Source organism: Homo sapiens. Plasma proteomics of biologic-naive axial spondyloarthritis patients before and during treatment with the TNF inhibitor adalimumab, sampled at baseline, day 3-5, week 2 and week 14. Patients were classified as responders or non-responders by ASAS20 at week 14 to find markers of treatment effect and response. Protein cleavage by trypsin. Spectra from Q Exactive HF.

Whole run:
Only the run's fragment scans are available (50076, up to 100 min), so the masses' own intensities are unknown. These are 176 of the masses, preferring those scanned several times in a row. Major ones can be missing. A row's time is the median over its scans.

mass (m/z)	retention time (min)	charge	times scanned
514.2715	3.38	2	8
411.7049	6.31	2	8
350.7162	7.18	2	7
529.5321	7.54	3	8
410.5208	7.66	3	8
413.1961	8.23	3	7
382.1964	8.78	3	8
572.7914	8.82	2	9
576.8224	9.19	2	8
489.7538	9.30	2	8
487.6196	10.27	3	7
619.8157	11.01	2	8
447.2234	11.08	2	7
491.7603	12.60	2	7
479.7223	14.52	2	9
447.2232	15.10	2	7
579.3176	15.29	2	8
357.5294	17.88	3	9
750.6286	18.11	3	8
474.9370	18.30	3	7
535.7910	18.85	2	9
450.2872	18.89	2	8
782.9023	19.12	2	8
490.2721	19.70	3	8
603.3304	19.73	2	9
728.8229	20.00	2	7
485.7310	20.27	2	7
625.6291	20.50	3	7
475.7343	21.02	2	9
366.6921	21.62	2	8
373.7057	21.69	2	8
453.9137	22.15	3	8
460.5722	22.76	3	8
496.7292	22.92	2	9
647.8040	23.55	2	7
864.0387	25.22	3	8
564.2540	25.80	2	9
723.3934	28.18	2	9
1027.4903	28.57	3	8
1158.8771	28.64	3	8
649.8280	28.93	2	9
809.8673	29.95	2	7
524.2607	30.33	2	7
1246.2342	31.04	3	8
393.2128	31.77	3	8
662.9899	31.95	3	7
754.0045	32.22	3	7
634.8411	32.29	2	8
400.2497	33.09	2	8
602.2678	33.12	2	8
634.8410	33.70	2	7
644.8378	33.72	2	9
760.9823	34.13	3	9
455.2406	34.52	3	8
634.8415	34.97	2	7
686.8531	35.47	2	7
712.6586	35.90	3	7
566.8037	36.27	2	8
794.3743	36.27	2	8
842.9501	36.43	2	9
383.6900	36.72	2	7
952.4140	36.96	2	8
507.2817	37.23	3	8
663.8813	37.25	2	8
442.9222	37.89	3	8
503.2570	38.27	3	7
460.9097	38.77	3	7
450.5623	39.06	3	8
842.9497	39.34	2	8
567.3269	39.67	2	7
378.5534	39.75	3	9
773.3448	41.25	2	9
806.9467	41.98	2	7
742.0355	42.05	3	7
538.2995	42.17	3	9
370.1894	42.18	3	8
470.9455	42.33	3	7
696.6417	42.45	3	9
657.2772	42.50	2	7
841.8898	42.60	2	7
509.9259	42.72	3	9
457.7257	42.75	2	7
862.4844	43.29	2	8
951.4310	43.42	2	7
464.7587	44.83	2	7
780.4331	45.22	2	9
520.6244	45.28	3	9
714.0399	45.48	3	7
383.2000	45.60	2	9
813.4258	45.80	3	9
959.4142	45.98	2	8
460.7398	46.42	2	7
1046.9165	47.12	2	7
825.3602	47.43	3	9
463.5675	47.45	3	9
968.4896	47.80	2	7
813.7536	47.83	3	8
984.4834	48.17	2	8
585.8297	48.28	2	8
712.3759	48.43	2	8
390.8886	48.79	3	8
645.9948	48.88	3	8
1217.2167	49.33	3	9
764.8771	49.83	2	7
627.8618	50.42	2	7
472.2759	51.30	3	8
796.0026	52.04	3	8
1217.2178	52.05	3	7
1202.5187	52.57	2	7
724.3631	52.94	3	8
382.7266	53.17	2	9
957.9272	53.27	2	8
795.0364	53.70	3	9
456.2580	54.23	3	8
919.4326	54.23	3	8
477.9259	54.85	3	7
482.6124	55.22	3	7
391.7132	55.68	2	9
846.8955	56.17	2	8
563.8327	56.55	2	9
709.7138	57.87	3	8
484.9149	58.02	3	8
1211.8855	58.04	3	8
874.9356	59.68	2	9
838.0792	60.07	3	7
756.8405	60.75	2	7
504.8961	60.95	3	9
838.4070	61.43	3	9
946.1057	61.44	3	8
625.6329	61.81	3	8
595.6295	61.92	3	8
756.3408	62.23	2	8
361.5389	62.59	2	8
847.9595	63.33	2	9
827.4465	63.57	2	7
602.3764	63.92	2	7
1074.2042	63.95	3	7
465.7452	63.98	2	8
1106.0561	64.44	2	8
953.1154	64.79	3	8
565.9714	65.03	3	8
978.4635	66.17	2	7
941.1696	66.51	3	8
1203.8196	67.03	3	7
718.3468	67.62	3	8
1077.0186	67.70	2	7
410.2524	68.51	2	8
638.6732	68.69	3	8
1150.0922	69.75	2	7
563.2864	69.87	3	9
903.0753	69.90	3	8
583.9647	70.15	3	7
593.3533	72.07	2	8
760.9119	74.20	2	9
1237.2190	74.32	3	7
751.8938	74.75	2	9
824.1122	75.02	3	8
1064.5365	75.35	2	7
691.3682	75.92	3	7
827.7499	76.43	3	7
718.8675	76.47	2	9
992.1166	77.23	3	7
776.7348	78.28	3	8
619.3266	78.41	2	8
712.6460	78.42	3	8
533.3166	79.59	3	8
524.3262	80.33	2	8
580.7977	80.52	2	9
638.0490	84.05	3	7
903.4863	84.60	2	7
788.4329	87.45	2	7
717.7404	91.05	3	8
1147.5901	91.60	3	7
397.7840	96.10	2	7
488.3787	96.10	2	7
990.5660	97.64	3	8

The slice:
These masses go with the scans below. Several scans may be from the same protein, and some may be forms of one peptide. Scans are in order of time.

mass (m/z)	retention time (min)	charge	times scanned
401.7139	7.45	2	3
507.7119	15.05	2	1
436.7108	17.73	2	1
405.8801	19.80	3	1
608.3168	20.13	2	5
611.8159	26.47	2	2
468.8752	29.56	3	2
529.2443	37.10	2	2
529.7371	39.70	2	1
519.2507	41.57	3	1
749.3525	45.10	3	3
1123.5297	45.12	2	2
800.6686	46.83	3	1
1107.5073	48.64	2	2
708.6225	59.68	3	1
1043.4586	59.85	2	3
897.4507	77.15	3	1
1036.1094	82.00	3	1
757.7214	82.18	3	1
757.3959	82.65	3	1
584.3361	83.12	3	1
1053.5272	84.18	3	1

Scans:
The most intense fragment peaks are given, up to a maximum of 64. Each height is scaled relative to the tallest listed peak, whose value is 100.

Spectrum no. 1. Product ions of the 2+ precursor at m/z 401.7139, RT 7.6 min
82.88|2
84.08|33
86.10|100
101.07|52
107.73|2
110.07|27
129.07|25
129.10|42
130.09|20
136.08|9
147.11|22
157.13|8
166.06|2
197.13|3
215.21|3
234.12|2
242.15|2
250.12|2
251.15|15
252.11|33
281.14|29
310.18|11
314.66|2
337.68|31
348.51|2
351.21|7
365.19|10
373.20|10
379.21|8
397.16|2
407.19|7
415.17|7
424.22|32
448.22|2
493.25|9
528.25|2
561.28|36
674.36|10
Candidates: {"GALHNYK": 0.99}
What each peak is:
| m/z | ion |
|---|---|
| 84.08 | imm. K-NH3 |
| 86.10 | imm. L/I |
| 101.07 | a2 |
| 110.07 | imm. H |
| 129.07 | b2 |
| 129.10 | y1-H2O |
| 130.09 | y1-NH3 |
| 136.08 | imm. Y |
| 147.11 | y1 |
| 242.15 | b3 |
| 251.15 | internal-LH |
| 252.11 | internal-HN |
| 281.14 | y4 2+ |
| 310.18 | y2 |
| 337.68 | y5 2+ |
| 351.21 | a4 |
| 365.19 | internal-LHN |
| 373.20 | y6 2+ |
| 379.21 | b4 |
| 407.19 | y3-NH3 |
| 415.17 | internal-HNY |
| 424.22 | y3 |
| 493.25 | b5 |
| 528.25 | internal-LHNY |
| 561.28 | y4 |
| 674.36 | y5 |

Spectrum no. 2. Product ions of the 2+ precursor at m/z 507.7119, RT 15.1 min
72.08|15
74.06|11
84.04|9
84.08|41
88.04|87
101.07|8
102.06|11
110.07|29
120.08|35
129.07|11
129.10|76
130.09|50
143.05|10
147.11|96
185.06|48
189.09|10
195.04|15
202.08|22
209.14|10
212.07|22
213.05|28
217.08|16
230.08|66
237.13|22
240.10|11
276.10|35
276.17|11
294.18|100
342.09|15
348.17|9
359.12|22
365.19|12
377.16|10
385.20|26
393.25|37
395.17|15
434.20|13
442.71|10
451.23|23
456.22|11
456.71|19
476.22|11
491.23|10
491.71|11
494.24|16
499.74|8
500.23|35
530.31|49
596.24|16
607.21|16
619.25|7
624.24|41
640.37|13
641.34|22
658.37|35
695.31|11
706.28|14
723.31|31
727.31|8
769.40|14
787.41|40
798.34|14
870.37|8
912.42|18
Candidates: {"TDASDVKPC(+57.02) and a sodium ion in place of a proton (+21.982 Da), position not fixed by the fragments": 0.40}
What each peak is:
| m/z | ion |
|---|---|
| 72.08 | imm. V |
| 74.06 | a1 |
| 84.08 | imm. K-NH3 |
| 88.04 | imm. D |
| 189.09 | a2 |
| 217.08 | b2 |
| 276.10 | y2 |
| 727.31 | y6 |
| 798.34 | y7 |

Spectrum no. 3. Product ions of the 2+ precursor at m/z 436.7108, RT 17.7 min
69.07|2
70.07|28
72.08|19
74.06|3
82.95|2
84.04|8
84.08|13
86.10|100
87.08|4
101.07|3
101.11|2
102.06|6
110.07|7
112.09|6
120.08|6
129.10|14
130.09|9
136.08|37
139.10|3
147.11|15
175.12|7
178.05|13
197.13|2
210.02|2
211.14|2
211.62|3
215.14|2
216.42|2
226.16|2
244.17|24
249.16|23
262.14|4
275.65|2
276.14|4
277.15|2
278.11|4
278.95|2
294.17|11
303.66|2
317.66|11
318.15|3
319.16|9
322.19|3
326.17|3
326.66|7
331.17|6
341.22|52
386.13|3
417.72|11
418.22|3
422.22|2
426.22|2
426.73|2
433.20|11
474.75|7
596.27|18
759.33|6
Candidates: {"IYYNGDK": 0.99}
What each peak is:
| m/z | ion |
|---|---|
| 84.08 | imm. K-NH3 |
| 86.10 | imm. L/I |
| 101.11 | imm. K |
| 129.10 | y1-H2O |
| 130.09 | y1-NH3 |
| 136.08 | imm. Y |
| 147.11 | y1 |
| 249.16 | a2 |
| 262.14 | y2 |
| 277.15 | b2 |
| 278.11 | internal-YN |
| 319.16 | y3 |
| 433.20 | y4 |
| 596.27 | y5 |
| 759.33 | y6 |

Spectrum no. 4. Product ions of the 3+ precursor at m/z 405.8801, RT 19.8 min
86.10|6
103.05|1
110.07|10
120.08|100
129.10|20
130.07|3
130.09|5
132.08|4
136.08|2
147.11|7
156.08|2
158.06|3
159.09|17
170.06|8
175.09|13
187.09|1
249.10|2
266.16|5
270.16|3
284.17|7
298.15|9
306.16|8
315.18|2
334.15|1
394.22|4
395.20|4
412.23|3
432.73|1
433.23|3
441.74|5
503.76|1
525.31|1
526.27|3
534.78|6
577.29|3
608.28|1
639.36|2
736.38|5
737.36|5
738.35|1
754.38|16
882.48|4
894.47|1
Candidates: {"FWKDNLQHK": 0.99}
What each peak is:
| m/z | ion |
|---|---|
| 86.10 | imm. L/I |
| 110.07 | imm. H |
| 120.08 | imm. F |
| 129.10 | y1-H2O |
| 130.09 | y1-NH3 |
| 147.11 | y1 |
| 159.09 | imm. W |
| 266.16 | y2-H2O |
| 284.17 | y2 |
| 306.16 | a2 |
| 315.18 | internal-WK |
| 334.15 | b2 |
| 394.22 | y3-H2O |
| 395.20 | y3-NH3 |
| 412.23 | y3 |
| 432.73 | y7-H2O 2+ |
| 433.23 | y7-NH3 2+ |
| 441.74 | y7 2+ |
| 525.31 | y4 |
| 534.78 | y8 2+ |
| 639.36 | y5 |
| 736.38 | y6-H2O |
| 737.36 | y6-NH3 |
| 754.38 | y6 |
| 882.48 | y7 |

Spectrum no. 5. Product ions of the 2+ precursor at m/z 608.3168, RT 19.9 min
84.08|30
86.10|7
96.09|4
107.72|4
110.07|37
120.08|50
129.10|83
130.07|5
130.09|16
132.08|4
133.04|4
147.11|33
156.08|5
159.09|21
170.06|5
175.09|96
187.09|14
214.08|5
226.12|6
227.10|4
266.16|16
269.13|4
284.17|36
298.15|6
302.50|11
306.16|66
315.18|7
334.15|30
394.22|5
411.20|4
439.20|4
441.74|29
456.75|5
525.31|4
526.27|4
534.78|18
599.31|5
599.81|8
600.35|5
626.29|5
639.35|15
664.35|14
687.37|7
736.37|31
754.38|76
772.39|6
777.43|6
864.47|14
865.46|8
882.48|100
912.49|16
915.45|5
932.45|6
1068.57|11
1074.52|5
The same neutral mass as scan 4, in a different charge state and at about the same time. Shared peaks include scan 4's b2, y1, y2, y5, y6, y7, y7 2+ and y8 2+.
Candidates: {"FWKDNLQHK": 0.99}
What each peak is:
| m/z | ion |
|---|---|
| 84.08 | imm. K-NH3 |
| 86.10 | imm. L/I |
| 110.07 | imm. H |
| 120.08 | imm. F |
| 129.10 | y1-H2O |
| 130.09 | y1-NH3 |
| 147.11 | y1 |
| 159.09 | imm. W |
| 266.16 | y2-H2O |
| 284.17 | y2 |
| 306.16 | a2 |
| 315.18 | internal-WK |
| 334.15 | b2 |
| 394.22 | y3-H2O |
| 441.74 | y7 2+ |
| 526.27 | y8-NH3 2+ |
| 534.78 | y8 2+ |
| 599.31 | p-H2O 2+ |
| 599.81 | p-NH3 2+ |
| 639.35 | y5 |
| 736.37 | y6-H2O |
| 754.38 | y6 |
| 864.47 | y7-H2O |
| 865.46 | y7-NH3 |
| 882.48 | y7 |
| 932.45 | b7 |

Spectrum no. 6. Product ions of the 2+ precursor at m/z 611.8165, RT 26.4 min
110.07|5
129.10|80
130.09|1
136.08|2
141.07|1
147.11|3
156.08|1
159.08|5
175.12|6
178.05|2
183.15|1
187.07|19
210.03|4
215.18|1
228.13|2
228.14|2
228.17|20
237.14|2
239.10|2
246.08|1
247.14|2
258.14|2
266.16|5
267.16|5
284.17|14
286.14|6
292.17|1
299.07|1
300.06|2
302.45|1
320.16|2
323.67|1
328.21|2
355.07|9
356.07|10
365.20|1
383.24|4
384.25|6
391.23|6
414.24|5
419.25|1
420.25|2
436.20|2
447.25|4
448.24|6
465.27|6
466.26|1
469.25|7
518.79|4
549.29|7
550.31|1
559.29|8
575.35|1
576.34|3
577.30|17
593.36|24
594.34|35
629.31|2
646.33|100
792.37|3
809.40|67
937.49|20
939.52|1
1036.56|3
Candidates: {"GEVKYPLC(+57.02)TR": 0.99}
What each peak is:
| m/z | ion |
|---|---|
| 136.08 | imm. Y |
| 159.08 | a2 |
| 175.12 | y1 |
| 187.07 | b2 |
| 228.17 | internal-VK |
| 258.14 | a3 |
| 286.14 | b3 |
| 292.17 | internal-KY |
| 323.67 | y5 2+ |
| 391.23 | internal-VKY |
| 414.24 | b4 |
| 436.20 | y3 |
| 469.25 | y7 2+ |
| 518.79 | y8 2+ |
| 549.29 | y4 |
| 559.29 | b5-H2O |
| 577.30 | b5 |
| 629.31 | y5-NH3 |
| 646.33 | y5 |
| 792.37 | y6-NH3 |
| 809.40 | y6 |
| 937.49 | y7 |
| 1036.56 | y8 |

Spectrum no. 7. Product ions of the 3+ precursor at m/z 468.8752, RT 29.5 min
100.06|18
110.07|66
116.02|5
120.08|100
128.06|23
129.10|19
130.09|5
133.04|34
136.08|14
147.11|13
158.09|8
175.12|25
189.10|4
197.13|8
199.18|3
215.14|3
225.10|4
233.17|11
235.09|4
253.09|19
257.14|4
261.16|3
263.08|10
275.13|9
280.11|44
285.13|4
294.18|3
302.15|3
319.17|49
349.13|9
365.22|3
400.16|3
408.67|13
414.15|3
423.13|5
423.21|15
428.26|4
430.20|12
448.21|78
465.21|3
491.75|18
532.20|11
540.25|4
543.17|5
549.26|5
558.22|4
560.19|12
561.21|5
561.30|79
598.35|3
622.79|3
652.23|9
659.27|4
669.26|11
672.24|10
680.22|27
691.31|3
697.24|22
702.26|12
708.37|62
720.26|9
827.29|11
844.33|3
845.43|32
Candidates: {"C(+57.02)FDHHFLEGSR": 0.99}
What each peak is:
| m/z | ion |
|---|---|
| 110.07 | imm. H |
| 120.08 | imm. F |
| 133.04 | a1 |
| 158.09 | y1-NH3 |
| 175.12 | y1 |
| 225.10 | internal-DH-CO |
| 233.17 | internal-FL-CO |
| 253.09 | internal-DH |
| 257.14 | internal-HF-CO |
| 261.16 | internal-FL |
| 275.13 | internal-HH |
| 280.11 | a2 |
| 285.13 | internal-HF |
| 302.15 | y3-NH3 |
| 319.17 | y3 |
| 349.13 | b5 2+ |
| 423.13 | b3 |
| 423.21 | y7 2+ |
| 430.20 | y4-H2O |
| 448.21 | y4 |
| 491.75 | y8 2+ |
| 532.20 | a4 |
| 540.25 | y9-H2O 2+ |
| 549.26 | y9 2+ |
| 560.19 | b4 |
| 561.30 | y5 |
| 622.79 | y10 2+ |
| 669.26 | a5 |
| 697.24 | b5 |
| 708.37 | y6 |
| 844.33 | b6 |
| 845.43 | y7 |

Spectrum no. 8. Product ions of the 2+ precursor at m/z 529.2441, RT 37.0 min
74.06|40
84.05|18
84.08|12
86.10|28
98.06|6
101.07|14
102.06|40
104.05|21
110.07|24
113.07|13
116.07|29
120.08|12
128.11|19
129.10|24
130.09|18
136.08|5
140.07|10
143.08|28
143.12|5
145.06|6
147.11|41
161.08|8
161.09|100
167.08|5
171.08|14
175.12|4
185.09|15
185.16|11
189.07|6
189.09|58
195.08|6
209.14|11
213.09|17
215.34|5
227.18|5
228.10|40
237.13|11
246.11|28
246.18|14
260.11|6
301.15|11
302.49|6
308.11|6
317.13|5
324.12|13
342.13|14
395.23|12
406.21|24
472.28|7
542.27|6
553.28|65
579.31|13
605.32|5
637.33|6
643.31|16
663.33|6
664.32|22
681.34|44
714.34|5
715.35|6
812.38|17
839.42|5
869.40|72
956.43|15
Candidates: {"TSGMQFC(+57.02)VK": 0.99}
What each peak is:
| m/z | ion |
|---|---|
| 74.06 | a1 |
| 84.05 | imm. Q-NH3 |
| 84.08 | imm. K-NH3 |
| 101.07 | imm. Q |
| 104.05 | imm. M |
| 120.08 | imm. F |
| 129.10 | y1-H2O |
| 130.09 | y1-NH3 |
| 145.06 | internal-SG |
| 147.11 | y1 |
| 161.08 | internal-GM-CO |
| 161.09 | a2 |
| 171.08 | b2-H2O |
| 189.07 | internal-GM |
| 189.09 | b2 |
| 228.10 | b3-H2O |
| 246.11 | b3 |
| 246.18 | y2 |
| 260.11 | internal-MQ |
| 308.11 | internal-FC(+57.02) |
| 406.21 | y3 |
| 553.28 | y4 |
| 664.32 | y5-NH3 |
| 681.34 | y5 |
| 812.38 | y6 |
| 869.40 | y7 |
| 956.43 | y8 |

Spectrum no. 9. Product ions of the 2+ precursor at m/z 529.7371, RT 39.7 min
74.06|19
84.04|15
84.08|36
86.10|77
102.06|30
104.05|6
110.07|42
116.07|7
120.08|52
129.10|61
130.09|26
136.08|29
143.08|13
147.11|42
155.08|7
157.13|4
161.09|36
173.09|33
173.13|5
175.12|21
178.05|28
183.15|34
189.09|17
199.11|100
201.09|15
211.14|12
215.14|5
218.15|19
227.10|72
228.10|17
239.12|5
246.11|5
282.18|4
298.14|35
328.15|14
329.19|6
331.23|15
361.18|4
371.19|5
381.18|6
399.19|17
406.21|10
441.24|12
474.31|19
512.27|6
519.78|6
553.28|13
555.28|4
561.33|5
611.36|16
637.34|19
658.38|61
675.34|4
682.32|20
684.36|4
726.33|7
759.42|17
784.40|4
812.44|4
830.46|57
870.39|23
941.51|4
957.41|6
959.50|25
Against scan 8, this peptide measures about 0.99 Da heavier. The peaks in common include that scan's b2, b3, y1, y3 and y4. Moved by the same mass: scan 8's y5 to 682.32, y7 to 870.39, y8 to 957.41.
Candidates: {"TSGMQ(+0.98)FC(+57.02)VK": 0.99}
What each peak is:
| m/z | ion |
|---|---|
| 74.06 | a1 |
| 84.08 | imm. K-NH3 |
| 104.05 | imm. M |
| 120.08 | imm. F |
| 129.10 | y1-H2O |
| 130.09 | y1-NH3 |
| 147.11 | y1 |
| 161.09 | a2 |
| 189.09 | b2 |
| 246.11 | b3 |
| 406.21 | y3 |
| 553.28 | y4 |
| 682.32 | y5 |
| 870.39 | y7 |
| 957.41 | y8 |

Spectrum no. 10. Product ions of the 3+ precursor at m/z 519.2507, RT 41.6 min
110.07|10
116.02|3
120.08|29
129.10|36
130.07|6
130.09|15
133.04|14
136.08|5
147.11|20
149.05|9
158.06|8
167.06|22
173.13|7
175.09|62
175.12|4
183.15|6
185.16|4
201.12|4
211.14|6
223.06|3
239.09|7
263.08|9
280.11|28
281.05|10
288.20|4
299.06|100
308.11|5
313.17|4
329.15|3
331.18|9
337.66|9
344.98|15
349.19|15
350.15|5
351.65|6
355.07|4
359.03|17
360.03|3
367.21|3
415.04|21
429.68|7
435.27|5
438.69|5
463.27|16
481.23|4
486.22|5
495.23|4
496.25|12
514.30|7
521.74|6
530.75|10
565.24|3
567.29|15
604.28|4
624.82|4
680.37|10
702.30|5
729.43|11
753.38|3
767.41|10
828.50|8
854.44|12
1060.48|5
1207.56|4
Candidates: {"C(+57.02)FKEHSSLAFW(+15.99)K": 0.90}
What each peak is:
| m/z | ion |
|---|---|
| 110.07 | imm. H |
| 120.08 | imm. F |
| 129.10 | y1-H2O |
| 130.09 | y1-NH3 |
| 133.04 | a1 |
| 147.11 | y1 |
| 280.11 | a2 |
| 308.11 | b2 |
| 331.18 | y2-H2O |
| 349.19 | y2 |
| 351.65 | b5 2+ |
| 429.68 | b7-H2O 2+ |
| 438.69 | b7 2+ |
| 486.22 | b8-H2O 2+ |
| 495.23 | b8 2+ |
| 496.25 | y3 |
| 521.74 | b9-H2O 2+ |
| 530.75 | b9 2+ |
| 565.24 | b4 |
| 567.29 | y4 |
| 604.28 | b10 2+ |
| 624.82 | y10 2+ |
| 680.37 | y5 |
| 702.30 | b5 |
| 767.41 | y6 |
| 854.44 | y7 |
| 1060.48 | b9 |
| 1207.56 | b10 |

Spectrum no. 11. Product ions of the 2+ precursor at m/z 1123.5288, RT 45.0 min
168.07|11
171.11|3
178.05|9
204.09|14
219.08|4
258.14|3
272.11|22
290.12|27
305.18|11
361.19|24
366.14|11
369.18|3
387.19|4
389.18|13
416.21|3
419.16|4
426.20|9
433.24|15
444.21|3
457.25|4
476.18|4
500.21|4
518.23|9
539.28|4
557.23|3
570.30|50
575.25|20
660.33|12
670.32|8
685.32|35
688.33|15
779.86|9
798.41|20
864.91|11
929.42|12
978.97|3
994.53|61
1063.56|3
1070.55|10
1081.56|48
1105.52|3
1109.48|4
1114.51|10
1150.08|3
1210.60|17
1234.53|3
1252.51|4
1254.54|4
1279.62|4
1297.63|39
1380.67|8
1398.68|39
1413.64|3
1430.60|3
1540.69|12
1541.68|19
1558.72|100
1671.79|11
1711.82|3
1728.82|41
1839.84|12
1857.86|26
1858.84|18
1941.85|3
Candidates: {"MSAVEGIC(+57.02)TSESPVIDHQGTK": 0.99}
What each peak is:
| m/z | ion |
|---|---|
| 171.11 | internal-AV |
| 219.08 | b2 |
| 258.14 | internal-SAV |
| 272.11 | b3-H2O |
| 290.12 | b3 |
| 305.18 | y3 |
| 361.19 | a4 |
| 387.19 | internal-SAVE |
| 389.18 | b4 |
| 416.21 | y4-NH3 |
| 433.24 | y4 |
| 500.21 | b5-H2O |
| 518.23 | b5 |
| 557.23 | b6-H2O |
| 570.30 | y5 |
| 575.25 | b6 |
| 660.33 | a7 |
| 670.32 | b7-H2O |
| 685.32 | y6 |
| 688.33 | b7 |
| 779.86 | y14 2+ |
| 798.41 | y7 |
| 864.91 | y16 2+ |
| 929.42 | y17 2+ |
| 978.97 | y18 2+ |
| 994.53 | y9 |
| 1063.56 | y10-H2O |
| 1081.56 | y10 |
| 1114.51 | p-H2O 2+ |
| 1210.60 | y11 |
| 1252.51 | b12 |
| 1279.62 | y12-H2O |
| 1297.63 | y12 |
| 1380.67 | y13-H2O |
| 1398.68 | y13 |
| 1430.60 | b14-H2O |
| 1540.69 | y14-H2O |
| 1541.68 | y14-NH3 |
| 1558.72 | y14 |
| 1671.79 | y15 |
| 1728.82 | y16 |
| 1839.84 | y17-H2O |
| 1857.86 | y17 |
| 1941.85 | b18 |

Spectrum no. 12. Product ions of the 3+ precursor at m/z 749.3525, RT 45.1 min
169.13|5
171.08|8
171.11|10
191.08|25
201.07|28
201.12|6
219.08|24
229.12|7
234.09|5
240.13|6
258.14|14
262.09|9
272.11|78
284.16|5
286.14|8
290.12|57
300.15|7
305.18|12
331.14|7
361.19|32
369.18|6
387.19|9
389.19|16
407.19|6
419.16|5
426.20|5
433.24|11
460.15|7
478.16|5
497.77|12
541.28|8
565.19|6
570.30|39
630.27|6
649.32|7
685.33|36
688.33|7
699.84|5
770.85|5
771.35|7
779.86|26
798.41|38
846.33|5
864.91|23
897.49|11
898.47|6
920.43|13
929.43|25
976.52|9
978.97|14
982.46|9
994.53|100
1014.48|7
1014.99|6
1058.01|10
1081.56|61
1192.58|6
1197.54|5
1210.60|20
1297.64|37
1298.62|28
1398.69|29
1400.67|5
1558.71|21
Same neutral mass as scan 11, in a different charge state and at about the same time. Shared peaks include that scan's y11, y12, y13, y14, y14 2+, y16 2+, y17 2+ and y18 2+.
Candidates: {"MSAVEGIC(+57.02)TSESPVIDHQGTK": 0.99}
What each peak is:
| m/z | ion |
|---|---|
| 171.11 | internal-AV |
| 191.08 | a2 |
| 201.07 | b2-H2O |
| 201.12 | internal-VE-CO |
| 219.08 | b2 |
| 229.12 | internal-VE |
| 234.09 | internal-C(+57.02)T-CO |
| 240.13 | internal-SAV-H2O |
| 258.14 | internal-SAV |
| 262.09 | internal-C(+57.02)T |
| 272.11 | b3-H2O |
| 284.16 | internal-SPV |
| 286.14 | internal-VEG |
| 290.12 | b3 |
| 300.15 | internal-AVE |
| 305.18 | y3 |
| 331.14 | internal-GIC(+57.02) |
| 361.19 | a4 |
| 387.19 | internal-SAVE |
| 389.19 | b4 |
| 433.24 | y4 |
| 478.16 | internal-C(+57.02)TSE |
| 497.77 | y9 2+ |
| 541.28 | y10 2+ |
| 570.30 | y5 |
| 649.32 | y12 2+ |
| 685.33 | y6 |
| 688.33 | b7 |
| 699.84 | y13 2+ |
| 770.85 | y14-H2O 2+ |
| 771.35 | y14-NH3 2+ |
| 779.86 | y14 2+ |
| 798.41 | y7 |
| 864.91 | y16 2+ |
| 897.49 | y8 |
| 920.43 | y17-H2O 2+ |
| 929.43 | y17 2+ |
| 976.52 | y9-H2O |
| 978.97 | y18 2+ |
| 994.53 | y9 |
| 1014.48 | y19 2+ |
| 1058.01 | y20 2+ |
| 1081.56 | y10 |
| 1192.58 | y11-H2O |
| 1210.60 | y11 |
| 1297.64 | y12 |
| 1398.69 | y13 |
| 1558.71 | y14 |

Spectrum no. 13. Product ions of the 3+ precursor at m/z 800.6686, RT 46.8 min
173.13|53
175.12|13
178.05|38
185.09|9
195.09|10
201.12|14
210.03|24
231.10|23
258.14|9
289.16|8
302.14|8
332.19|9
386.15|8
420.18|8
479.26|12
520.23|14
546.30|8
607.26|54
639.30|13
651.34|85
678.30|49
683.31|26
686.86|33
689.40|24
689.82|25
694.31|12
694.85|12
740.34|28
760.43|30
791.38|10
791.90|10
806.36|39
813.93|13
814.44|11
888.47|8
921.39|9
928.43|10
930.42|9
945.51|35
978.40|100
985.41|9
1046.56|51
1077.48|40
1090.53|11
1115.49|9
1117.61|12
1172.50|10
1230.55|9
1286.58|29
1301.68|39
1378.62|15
Candidates: {"GSFQC(+57.02)GPC(+57.02)QPGFVGDQASGC(+57.02)QR": 0.90}
What each peak is:
| m/z | ion |
|---|---|
| 175.12 | y1 |
| 386.15 | internal-PC(+57.02)Q |
| 420.18 | b4 |
| 520.23 | y4 |
| 607.26 | y5 |
| 678.30 | y6 |
| 689.82 | y13 2+ |
| 806.36 | y7 |
| 921.39 | y8 |
| 978.40 | y9 |
| 1077.48 | y10 |
| 1378.62 | y13 |

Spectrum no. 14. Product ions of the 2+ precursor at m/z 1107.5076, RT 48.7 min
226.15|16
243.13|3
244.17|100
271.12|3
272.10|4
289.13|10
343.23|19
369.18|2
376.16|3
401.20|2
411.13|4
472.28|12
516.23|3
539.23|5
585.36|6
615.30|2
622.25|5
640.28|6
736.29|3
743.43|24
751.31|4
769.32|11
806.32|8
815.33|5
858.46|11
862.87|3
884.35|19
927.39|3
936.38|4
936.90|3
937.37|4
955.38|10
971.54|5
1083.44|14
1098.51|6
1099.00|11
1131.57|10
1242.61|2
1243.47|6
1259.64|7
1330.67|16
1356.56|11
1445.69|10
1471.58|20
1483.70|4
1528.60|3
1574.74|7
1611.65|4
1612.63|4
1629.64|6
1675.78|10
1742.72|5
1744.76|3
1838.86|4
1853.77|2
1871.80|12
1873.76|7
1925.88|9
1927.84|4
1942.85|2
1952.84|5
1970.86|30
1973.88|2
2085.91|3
Candidates: {"KC(+57.02)SYTEDAQC(+57.02)IDGTIEVPK": 0.99}
What each peak is:
| m/z | ion |
|---|---|
| 226.15 | y2-H2O |
| 243.13 | internal-IE |
| 244.17 | y2 |
| 271.12 | b2-H2O |
| 272.10 | b2-NH3 |
| 289.13 | b2 |
| 343.23 | y3 |
| 376.16 | b3 |
| 401.20 | internal-GTIE |
| 411.13 | internal-C(+57.02)SY |
| 472.28 | y4 |
| 539.23 | b4 |
| 585.36 | y5 |
| 640.28 | b5 |
| 736.29 | b12 2+ |
| 743.43 | y7 |
| 751.31 | b6-H2O |
| 769.32 | b6 |
| 806.32 | b14-H2O 2+ |
| 815.33 | b14 2+ |
| 858.46 | y8 |
| 862.87 | b15-H2O 2+ |
| 884.35 | b7 |
| 927.39 | b16-H2O 2+ |
| 936.38 | b16 2+ |
| 937.37 | b8-H2O |
| 955.38 | b8 |
| 971.54 | y9 |
| 1083.44 | b9 |
| 1098.51 | p-H2O 2+ |
| 1099.00 | p-NH3 2+ |
| 1131.57 | y10 |
| 1242.61 | y11-NH3 |
| 1243.47 | b10 |
| 1259.64 | y11 |
| 1330.67 | y12 |
| 1356.56 | b11 |
| 1445.69 | y13 |
| 1471.58 | b12 |
| 1528.60 | b13 |
| 1574.74 | y14 |
| 1611.65 | b14-H2O |
| 1612.63 | b14-NH3 |
| 1629.64 | b14 |
| 1675.78 | y15 |
| 1742.72 | b15 |
| 1838.86 | y16 |
| 1853.77 | b16-H2O |
| 1871.80 | b16 |
| 1925.88 | y17 |
| 1942.85 | a17 |
| 1952.84 | b17-H2O |
| 1970.86 | b17 |
| 2085.91 | y18 |

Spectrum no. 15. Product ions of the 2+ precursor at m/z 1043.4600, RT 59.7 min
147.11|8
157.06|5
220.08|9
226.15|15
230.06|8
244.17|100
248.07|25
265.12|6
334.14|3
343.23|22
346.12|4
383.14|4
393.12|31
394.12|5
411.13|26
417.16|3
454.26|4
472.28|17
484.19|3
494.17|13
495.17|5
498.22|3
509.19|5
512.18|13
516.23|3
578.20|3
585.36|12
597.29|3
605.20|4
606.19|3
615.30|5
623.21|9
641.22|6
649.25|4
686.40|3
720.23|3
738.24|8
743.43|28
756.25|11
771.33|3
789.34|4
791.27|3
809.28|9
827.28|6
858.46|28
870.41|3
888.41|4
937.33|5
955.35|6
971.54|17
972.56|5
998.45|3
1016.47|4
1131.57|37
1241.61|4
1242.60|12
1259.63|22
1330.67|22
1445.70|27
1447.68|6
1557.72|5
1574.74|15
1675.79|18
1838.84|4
Relative to scan 14, this peptide measures about 128.10 Da lighter. Shared peaks include that scan's y9, y10, y11, y12, y13, y14, y15 and y16. Moved by the same mass: that scan's b3 to 248.07 (b2 here), b4 to 411.13 (b3 here), b5 to 512.18 (b4 here), b6 to 641.22 (b5 here), b7 to 756.25 (b6 here).
Candidates: {"C(+57.02)SYTEDAQC(+57.02)IDGTIEVPK": 0.99}
What each peak is:
| m/z | ion |
|---|---|
| 147.11 | y1 |
| 220.08 | a2 |
| 226.15 | y2-H2O |
| 230.06 | b2-H2O |
| 244.17 | y2 |
| 248.07 | b2 |
| 265.12 | internal-YT |
| 343.23 | y3 |
| 346.12 | internal-TED |
| 383.14 | a3 |
| 393.12 | b3-H2O |
| 411.13 | b3 |
| 417.16 | internal-TEDA |
| 454.26 | y4-H2O |
| 472.28 | y4 |
| 484.19 | a4 |
| 494.17 | b4-H2O |
| 509.19 | internal-YTED |
| 512.18 | b4 |
| 585.36 | y5 |
| 623.21 | b5-H2O |
| 641.22 | b5 |
| 738.24 | b6-H2O |
| 743.43 | y7 |
| 756.25 | b6 |
| 809.28 | b7-H2O |
| 827.28 | b7 |
| 858.46 | y8 |
| 937.33 | b8-H2O |
| 955.35 | b8 |
| 971.54 | y9 |
| 1131.57 | y10 |
| 1241.61 | y11-H2O |
| 1242.60 | y11-NH3 |
| 1259.63 | y11 |
| 1330.67 | y12 |
| 1445.70 | y13 |
| 1557.72 | y14-NH3 |
| 1574.74 | y14 |
| 1675.79 | y15 |
| 1838.84 | y16 |

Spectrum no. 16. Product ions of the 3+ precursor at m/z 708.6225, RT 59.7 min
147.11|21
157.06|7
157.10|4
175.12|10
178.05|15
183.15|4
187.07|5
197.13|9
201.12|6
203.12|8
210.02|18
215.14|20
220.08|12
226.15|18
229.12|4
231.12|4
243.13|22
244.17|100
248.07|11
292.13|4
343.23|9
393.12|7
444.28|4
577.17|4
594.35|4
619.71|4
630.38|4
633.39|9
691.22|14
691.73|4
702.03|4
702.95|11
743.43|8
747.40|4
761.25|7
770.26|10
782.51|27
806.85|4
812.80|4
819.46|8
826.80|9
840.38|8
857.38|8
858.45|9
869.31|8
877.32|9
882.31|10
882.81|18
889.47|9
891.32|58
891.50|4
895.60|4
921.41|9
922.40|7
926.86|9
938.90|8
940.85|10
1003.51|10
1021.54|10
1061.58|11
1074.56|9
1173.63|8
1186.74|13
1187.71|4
Candidates: {"C(+57.02)SYTEDAQC(+57.02)IDGTIEVPK, carrying a calcium ion in place of two protons (+37.947 Da) at an undetermined site": 0.40}
What each peak is:
| m/z | ion |
|---|---|
| 147.11 | y1 |
| 220.08 | a2 |
| 226.15 | y2-H2O |
| 244.17 | y2 |
| 248.07 | b2 |
| 343.23 | y3 |
| 393.12 | b3-H2O |
| 702.95 | p-NH3 3+ |
| 743.43 | y7 |
| 806.85 | y14 2+ |
| 858.45 | y8 |
| 938.90 | y16 2+ |

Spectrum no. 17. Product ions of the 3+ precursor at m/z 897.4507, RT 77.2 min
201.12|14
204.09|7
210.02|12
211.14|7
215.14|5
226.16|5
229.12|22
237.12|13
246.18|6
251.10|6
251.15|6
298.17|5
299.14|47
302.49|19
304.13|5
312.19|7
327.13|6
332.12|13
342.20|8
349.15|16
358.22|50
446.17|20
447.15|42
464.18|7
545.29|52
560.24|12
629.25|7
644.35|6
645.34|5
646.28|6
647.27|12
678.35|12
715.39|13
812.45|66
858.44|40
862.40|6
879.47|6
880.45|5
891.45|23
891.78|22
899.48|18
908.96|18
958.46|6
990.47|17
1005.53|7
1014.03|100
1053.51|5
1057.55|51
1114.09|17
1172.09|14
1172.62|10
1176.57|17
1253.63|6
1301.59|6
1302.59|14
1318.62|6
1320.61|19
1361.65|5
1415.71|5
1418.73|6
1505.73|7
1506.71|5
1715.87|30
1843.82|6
Candidates: {"QGYDLSPLTPLSELSVQC(+57.02)NRGEVK": 0.99}
What each peak is:
| m/z | ion |
|---|---|
| 201.12 | internal-LS |
| 211.14 | internal-PL |
| 215.14 | internal-LT |
| 229.12 | internal-DL |
| 246.18 | y2 |
| 298.17 | internal-LSP |
| 312.19 | internal-PLT |
| 332.12 | b3-NH3 |
| 349.15 | b3 |
| 446.17 | b4-H2O |
| 447.15 | b4-NH3 |
| 464.18 | b4 |
| 545.29 | y9 2+ |
| 560.24 | b5-NH3 |
| 645.34 | y11 2+ |
| 646.28 | b6-H2O |
| 647.27 | b6-NH3 |
| 858.44 | y15 2+ |
| 891.45 | p-H2O 3+ |
| 891.78 | p-NH3 3+ |
| 908.96 | y16 2+ |
| 958.46 | b9-NH3 |
| 990.47 | y8 |
| 1005.53 | y18-NH3 2+ |
| 1014.03 | y18 2+ |
| 1057.55 | y19 2+ |
| 1114.09 | y20 2+ |
| 1176.57 | y10 |
| 1418.73 | y12 |
| 1505.73 | y13 |
| 1715.87 | y15 |

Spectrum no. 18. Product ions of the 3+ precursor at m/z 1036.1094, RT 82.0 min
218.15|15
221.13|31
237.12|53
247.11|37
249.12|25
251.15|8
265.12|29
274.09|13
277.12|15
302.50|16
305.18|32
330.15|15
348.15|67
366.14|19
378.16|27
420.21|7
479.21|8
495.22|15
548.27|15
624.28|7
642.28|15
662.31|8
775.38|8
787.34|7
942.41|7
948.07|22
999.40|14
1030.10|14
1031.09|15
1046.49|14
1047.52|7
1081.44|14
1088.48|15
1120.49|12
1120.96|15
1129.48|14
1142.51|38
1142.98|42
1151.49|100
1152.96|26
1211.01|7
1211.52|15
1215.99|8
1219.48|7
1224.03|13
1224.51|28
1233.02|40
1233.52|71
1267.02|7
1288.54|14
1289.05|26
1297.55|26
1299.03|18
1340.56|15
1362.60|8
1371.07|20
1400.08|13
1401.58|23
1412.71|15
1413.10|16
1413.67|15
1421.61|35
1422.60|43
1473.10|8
Candidates: none found

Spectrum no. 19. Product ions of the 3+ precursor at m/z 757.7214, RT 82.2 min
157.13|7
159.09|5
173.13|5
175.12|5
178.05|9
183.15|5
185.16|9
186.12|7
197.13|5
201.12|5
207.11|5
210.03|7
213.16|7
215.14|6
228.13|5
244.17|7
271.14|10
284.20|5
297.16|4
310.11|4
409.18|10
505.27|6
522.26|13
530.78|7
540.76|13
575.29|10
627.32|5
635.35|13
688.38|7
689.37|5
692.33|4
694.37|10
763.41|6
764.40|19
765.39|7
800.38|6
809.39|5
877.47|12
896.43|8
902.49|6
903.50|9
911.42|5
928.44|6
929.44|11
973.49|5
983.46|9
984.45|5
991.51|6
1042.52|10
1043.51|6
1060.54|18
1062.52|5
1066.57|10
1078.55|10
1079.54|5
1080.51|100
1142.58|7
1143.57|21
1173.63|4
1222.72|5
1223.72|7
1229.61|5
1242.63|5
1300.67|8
Candidates: {"DGHVILQ(+0.98)LNSIPSSDFLC(+57.02)VR": 0.95}
What each peak is:
| m/z | ion |
|---|---|
| 173.13 | internal-SI-CO |
| 175.12 | y1 |
| 185.16 | internal-VI-CO |
| 201.12 | internal-SI |
| 213.16 | internal-VI |
| 228.13 | internal-LN |
| 310.11 | b3 |
| 409.18 | b4 |
| 522.26 | b5 |
| 530.78 | b10-H2O 2+ |
| 540.76 | y9 2+ |
| 635.35 | b6 |
| 688.38 | b13 2+ |
| 694.37 | y5 |
| 764.40 | b7 |
| 809.39 | y6 |
| 877.47 | b8 |
| 896.43 | y7 |
| 973.49 | b9-H2O |
| 983.46 | y8 |
| 991.51 | b9 |
| 1060.54 | b10-H2O |
| 1062.52 | y9-H2O |
| 1078.55 | b10 |
| 1080.51 | y9 |
| 1173.63 | b11-H2O |

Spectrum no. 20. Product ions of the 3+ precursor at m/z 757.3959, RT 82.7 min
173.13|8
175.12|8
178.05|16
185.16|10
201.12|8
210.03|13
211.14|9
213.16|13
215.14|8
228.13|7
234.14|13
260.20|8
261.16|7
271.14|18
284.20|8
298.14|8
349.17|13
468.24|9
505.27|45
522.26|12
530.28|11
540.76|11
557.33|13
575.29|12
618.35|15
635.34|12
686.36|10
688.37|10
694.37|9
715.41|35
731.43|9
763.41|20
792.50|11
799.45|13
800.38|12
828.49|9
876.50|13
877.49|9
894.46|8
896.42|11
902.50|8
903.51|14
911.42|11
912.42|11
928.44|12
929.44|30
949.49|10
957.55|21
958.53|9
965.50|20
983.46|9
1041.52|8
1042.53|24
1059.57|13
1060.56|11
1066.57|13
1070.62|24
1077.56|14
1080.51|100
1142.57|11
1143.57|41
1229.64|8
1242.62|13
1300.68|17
Relative to scan 19, the neutral mass is about 0.98 Da lighter. Recurring here: that scan's b5, b6, y1, y5, y7, y8, y9 and y9 2+. Shifted by that mass: scan 19's b7 to 763.41, b8 to 876.50, b10 to 1077.56.
Candidates: {"DGHVILQLNSIPSSDFLC(+57.02)VR": 0.90}
What each peak is:
| m/z | ion |
|---|---|
| 175.12 | y1 |
| 522.26 | b5 |
| 530.28 | y4-NH3 |
| 540.76 | y9 2+ |
| 635.34 | b6 |
| 694.37 | y5 |
| 763.41 | b7 |
| 876.50 | b8 |
| 896.42 | y7 |
| 983.46 | y8 |
| 1059.57 | b10-H2O |
| 1060.56 | b10-NH3 |
| 1077.56 | b10 |
| 1080.51 | y9 |

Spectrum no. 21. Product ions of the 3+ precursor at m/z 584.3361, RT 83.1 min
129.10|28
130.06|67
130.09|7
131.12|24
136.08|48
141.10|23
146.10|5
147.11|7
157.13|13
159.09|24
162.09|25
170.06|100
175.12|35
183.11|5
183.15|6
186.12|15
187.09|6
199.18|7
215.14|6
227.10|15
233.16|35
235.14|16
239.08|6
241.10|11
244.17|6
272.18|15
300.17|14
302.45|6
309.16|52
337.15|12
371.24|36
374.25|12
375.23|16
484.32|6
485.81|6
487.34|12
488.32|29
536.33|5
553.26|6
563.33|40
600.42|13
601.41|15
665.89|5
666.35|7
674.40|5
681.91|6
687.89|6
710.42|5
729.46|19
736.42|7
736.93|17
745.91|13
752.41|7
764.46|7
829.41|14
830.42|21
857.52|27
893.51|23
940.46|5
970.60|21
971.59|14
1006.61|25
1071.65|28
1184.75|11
Candidates: {"IFILLEEVQGSM(+15.99)KVK at M+1": 0.15, "YARKISGTTALQEALK at M+1": 0.10}
What each peak is (best match):
| m/z | ion |
|---|---|
| 129.10 | y1-H2O |
| 130.09 | y1-NH3 |
| 147.11 | y1 |
| 233.16 | a2 |
| 487.34 | b4 |
| 600.42 | b5 |
| 729.46 | b6 |
| 736.42 | y13-H2O 2+ |
| 736.93 | y13-H2O 2+ isotope |

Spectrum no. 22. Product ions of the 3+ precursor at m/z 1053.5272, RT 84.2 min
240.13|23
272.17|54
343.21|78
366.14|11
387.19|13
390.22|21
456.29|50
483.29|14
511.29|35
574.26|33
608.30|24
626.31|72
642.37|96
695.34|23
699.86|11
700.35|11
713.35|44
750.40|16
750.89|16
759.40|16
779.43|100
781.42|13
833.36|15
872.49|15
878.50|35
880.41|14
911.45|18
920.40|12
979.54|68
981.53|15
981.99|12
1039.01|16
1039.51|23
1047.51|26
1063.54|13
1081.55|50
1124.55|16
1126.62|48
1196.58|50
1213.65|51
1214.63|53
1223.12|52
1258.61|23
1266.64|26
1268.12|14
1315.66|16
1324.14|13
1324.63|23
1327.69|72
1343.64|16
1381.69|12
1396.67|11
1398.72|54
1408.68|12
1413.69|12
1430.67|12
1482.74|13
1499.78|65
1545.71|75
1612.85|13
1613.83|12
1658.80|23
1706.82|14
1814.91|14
Candidates: {"GLGM(+15.99)AYFPAISLSFKES(+79.97)VAFNFGSRPLR": 0.15, "GLGM(+15.99)AYFPAISLS(+79.97)FKESVAFNFGSRPLR": 0.10, "GLGM(+15.99)AYFPAISLSFKESVAFNFGS(+79.97)RPLR": 0.10, "VPLPNSVFVNTTESC(+57.02)EVERLFKATS(+79.97)PR at M+1": 0.10}
What each peak is (best match):
| m/z | ion |
|---|---|
| 343.21 | y6 2+ |
| 1047.51 | p-H2O 3+ |
| 1124.55 | b11 |
| 1266.64 | y22-H2O 2+ |
| 1324.63 | b13 |
| 1413.69 | y12-NH3 |
| 1430.67 | y12 |

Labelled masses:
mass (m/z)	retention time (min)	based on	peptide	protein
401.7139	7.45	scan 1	GALHNYK	C5
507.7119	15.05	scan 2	TDASDVKPC(+57.02) and a sodium ion in place of a proton (+21.982 Da), position not fixed by the fragments (only a guess)	APOH, if the peptide is right
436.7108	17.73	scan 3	IYYNGDK	F13B
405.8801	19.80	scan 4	FWKDNLQHK	C5
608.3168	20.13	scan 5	FWKDNLQHK	C5
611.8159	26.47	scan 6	GEVKYPLC(+57.02)TR	F13B
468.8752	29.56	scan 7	C(+57.02)FDHHFLEGSR	F13B
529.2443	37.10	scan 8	TSGMQFC(+57.02)VK	C5
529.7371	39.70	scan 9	TSGMQ(+0.98)FC(+57.02)VK	C5
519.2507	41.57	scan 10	C(+57.02)FKEHSSLAFW(+15.99)K	APOH
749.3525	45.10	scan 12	MSAVEGIC(+57.02)TSESPVIDHQGTK	C5
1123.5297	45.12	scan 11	MSAVEGIC(+57.02)TSESPVIDHQGTK	C5
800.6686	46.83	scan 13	GSFQC(+57.02)GPC(+57.02)QPGFVGDQASGC(+57.02)QR	COMP
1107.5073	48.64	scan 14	KC(+57.02)SYTEDAQC(+57.02)IDGTIEVPK	APOH
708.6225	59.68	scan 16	C(+57.02)SYTEDAQC(+57.02)IDGTIEVPK + a calcium ion in place of two protons (+37.947 Da) (site open) (only a guess)	APOH, if the peptide is right
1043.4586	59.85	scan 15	C(+57.02)SYTEDAQC(+57.02)IDGTIEVPK	APOH
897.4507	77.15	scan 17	QGYDLSPLTPLSELSVQC(+57.02)NRGEVK	F13B
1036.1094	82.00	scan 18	unknown	-
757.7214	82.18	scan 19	DGHVILQ(+0.98)LNSIPSSDFLC(+57.02)VR	C5
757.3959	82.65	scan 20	DGHVILQLNSIPSSDFLC(+57.02)VR	C5
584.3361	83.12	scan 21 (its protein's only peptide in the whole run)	IFILLEEVQGSM(+15.99)KVK at M+1 (only a guess)	SAGE1, if the peptide is right (rests on one peptide)
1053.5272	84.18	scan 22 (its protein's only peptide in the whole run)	GLGM(+15.99)AYFPAISLSFKES(+79.97)VAFNFGSRPLR (only a guess)	RNF123, if the peptide is right (rests on one peptide)

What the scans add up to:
- Scans 1, 4, 5, 8, 9, 11, 12, 19 and 20: 5 peptides of Complement C5 (C5, P01031). These scans cover residues 850-879, 1227-1235, 1321-1327 and 1457-1476 of its 1676 residues.
- Scans 3, 6, 7 and 17: 4 peptides of Coagulation factor XIII B chain (F13B, P05160). These scans cover residues 353-359, 488-517 and 553-563 of its 661 residues.
- Scans 10, 14 and 15: 3 peptides of Beta-2-glycoprotein 1 (APOH, P02749). These scans cover residues 306-336 of its 345 residues. Scans 2 and 16 may belong here too.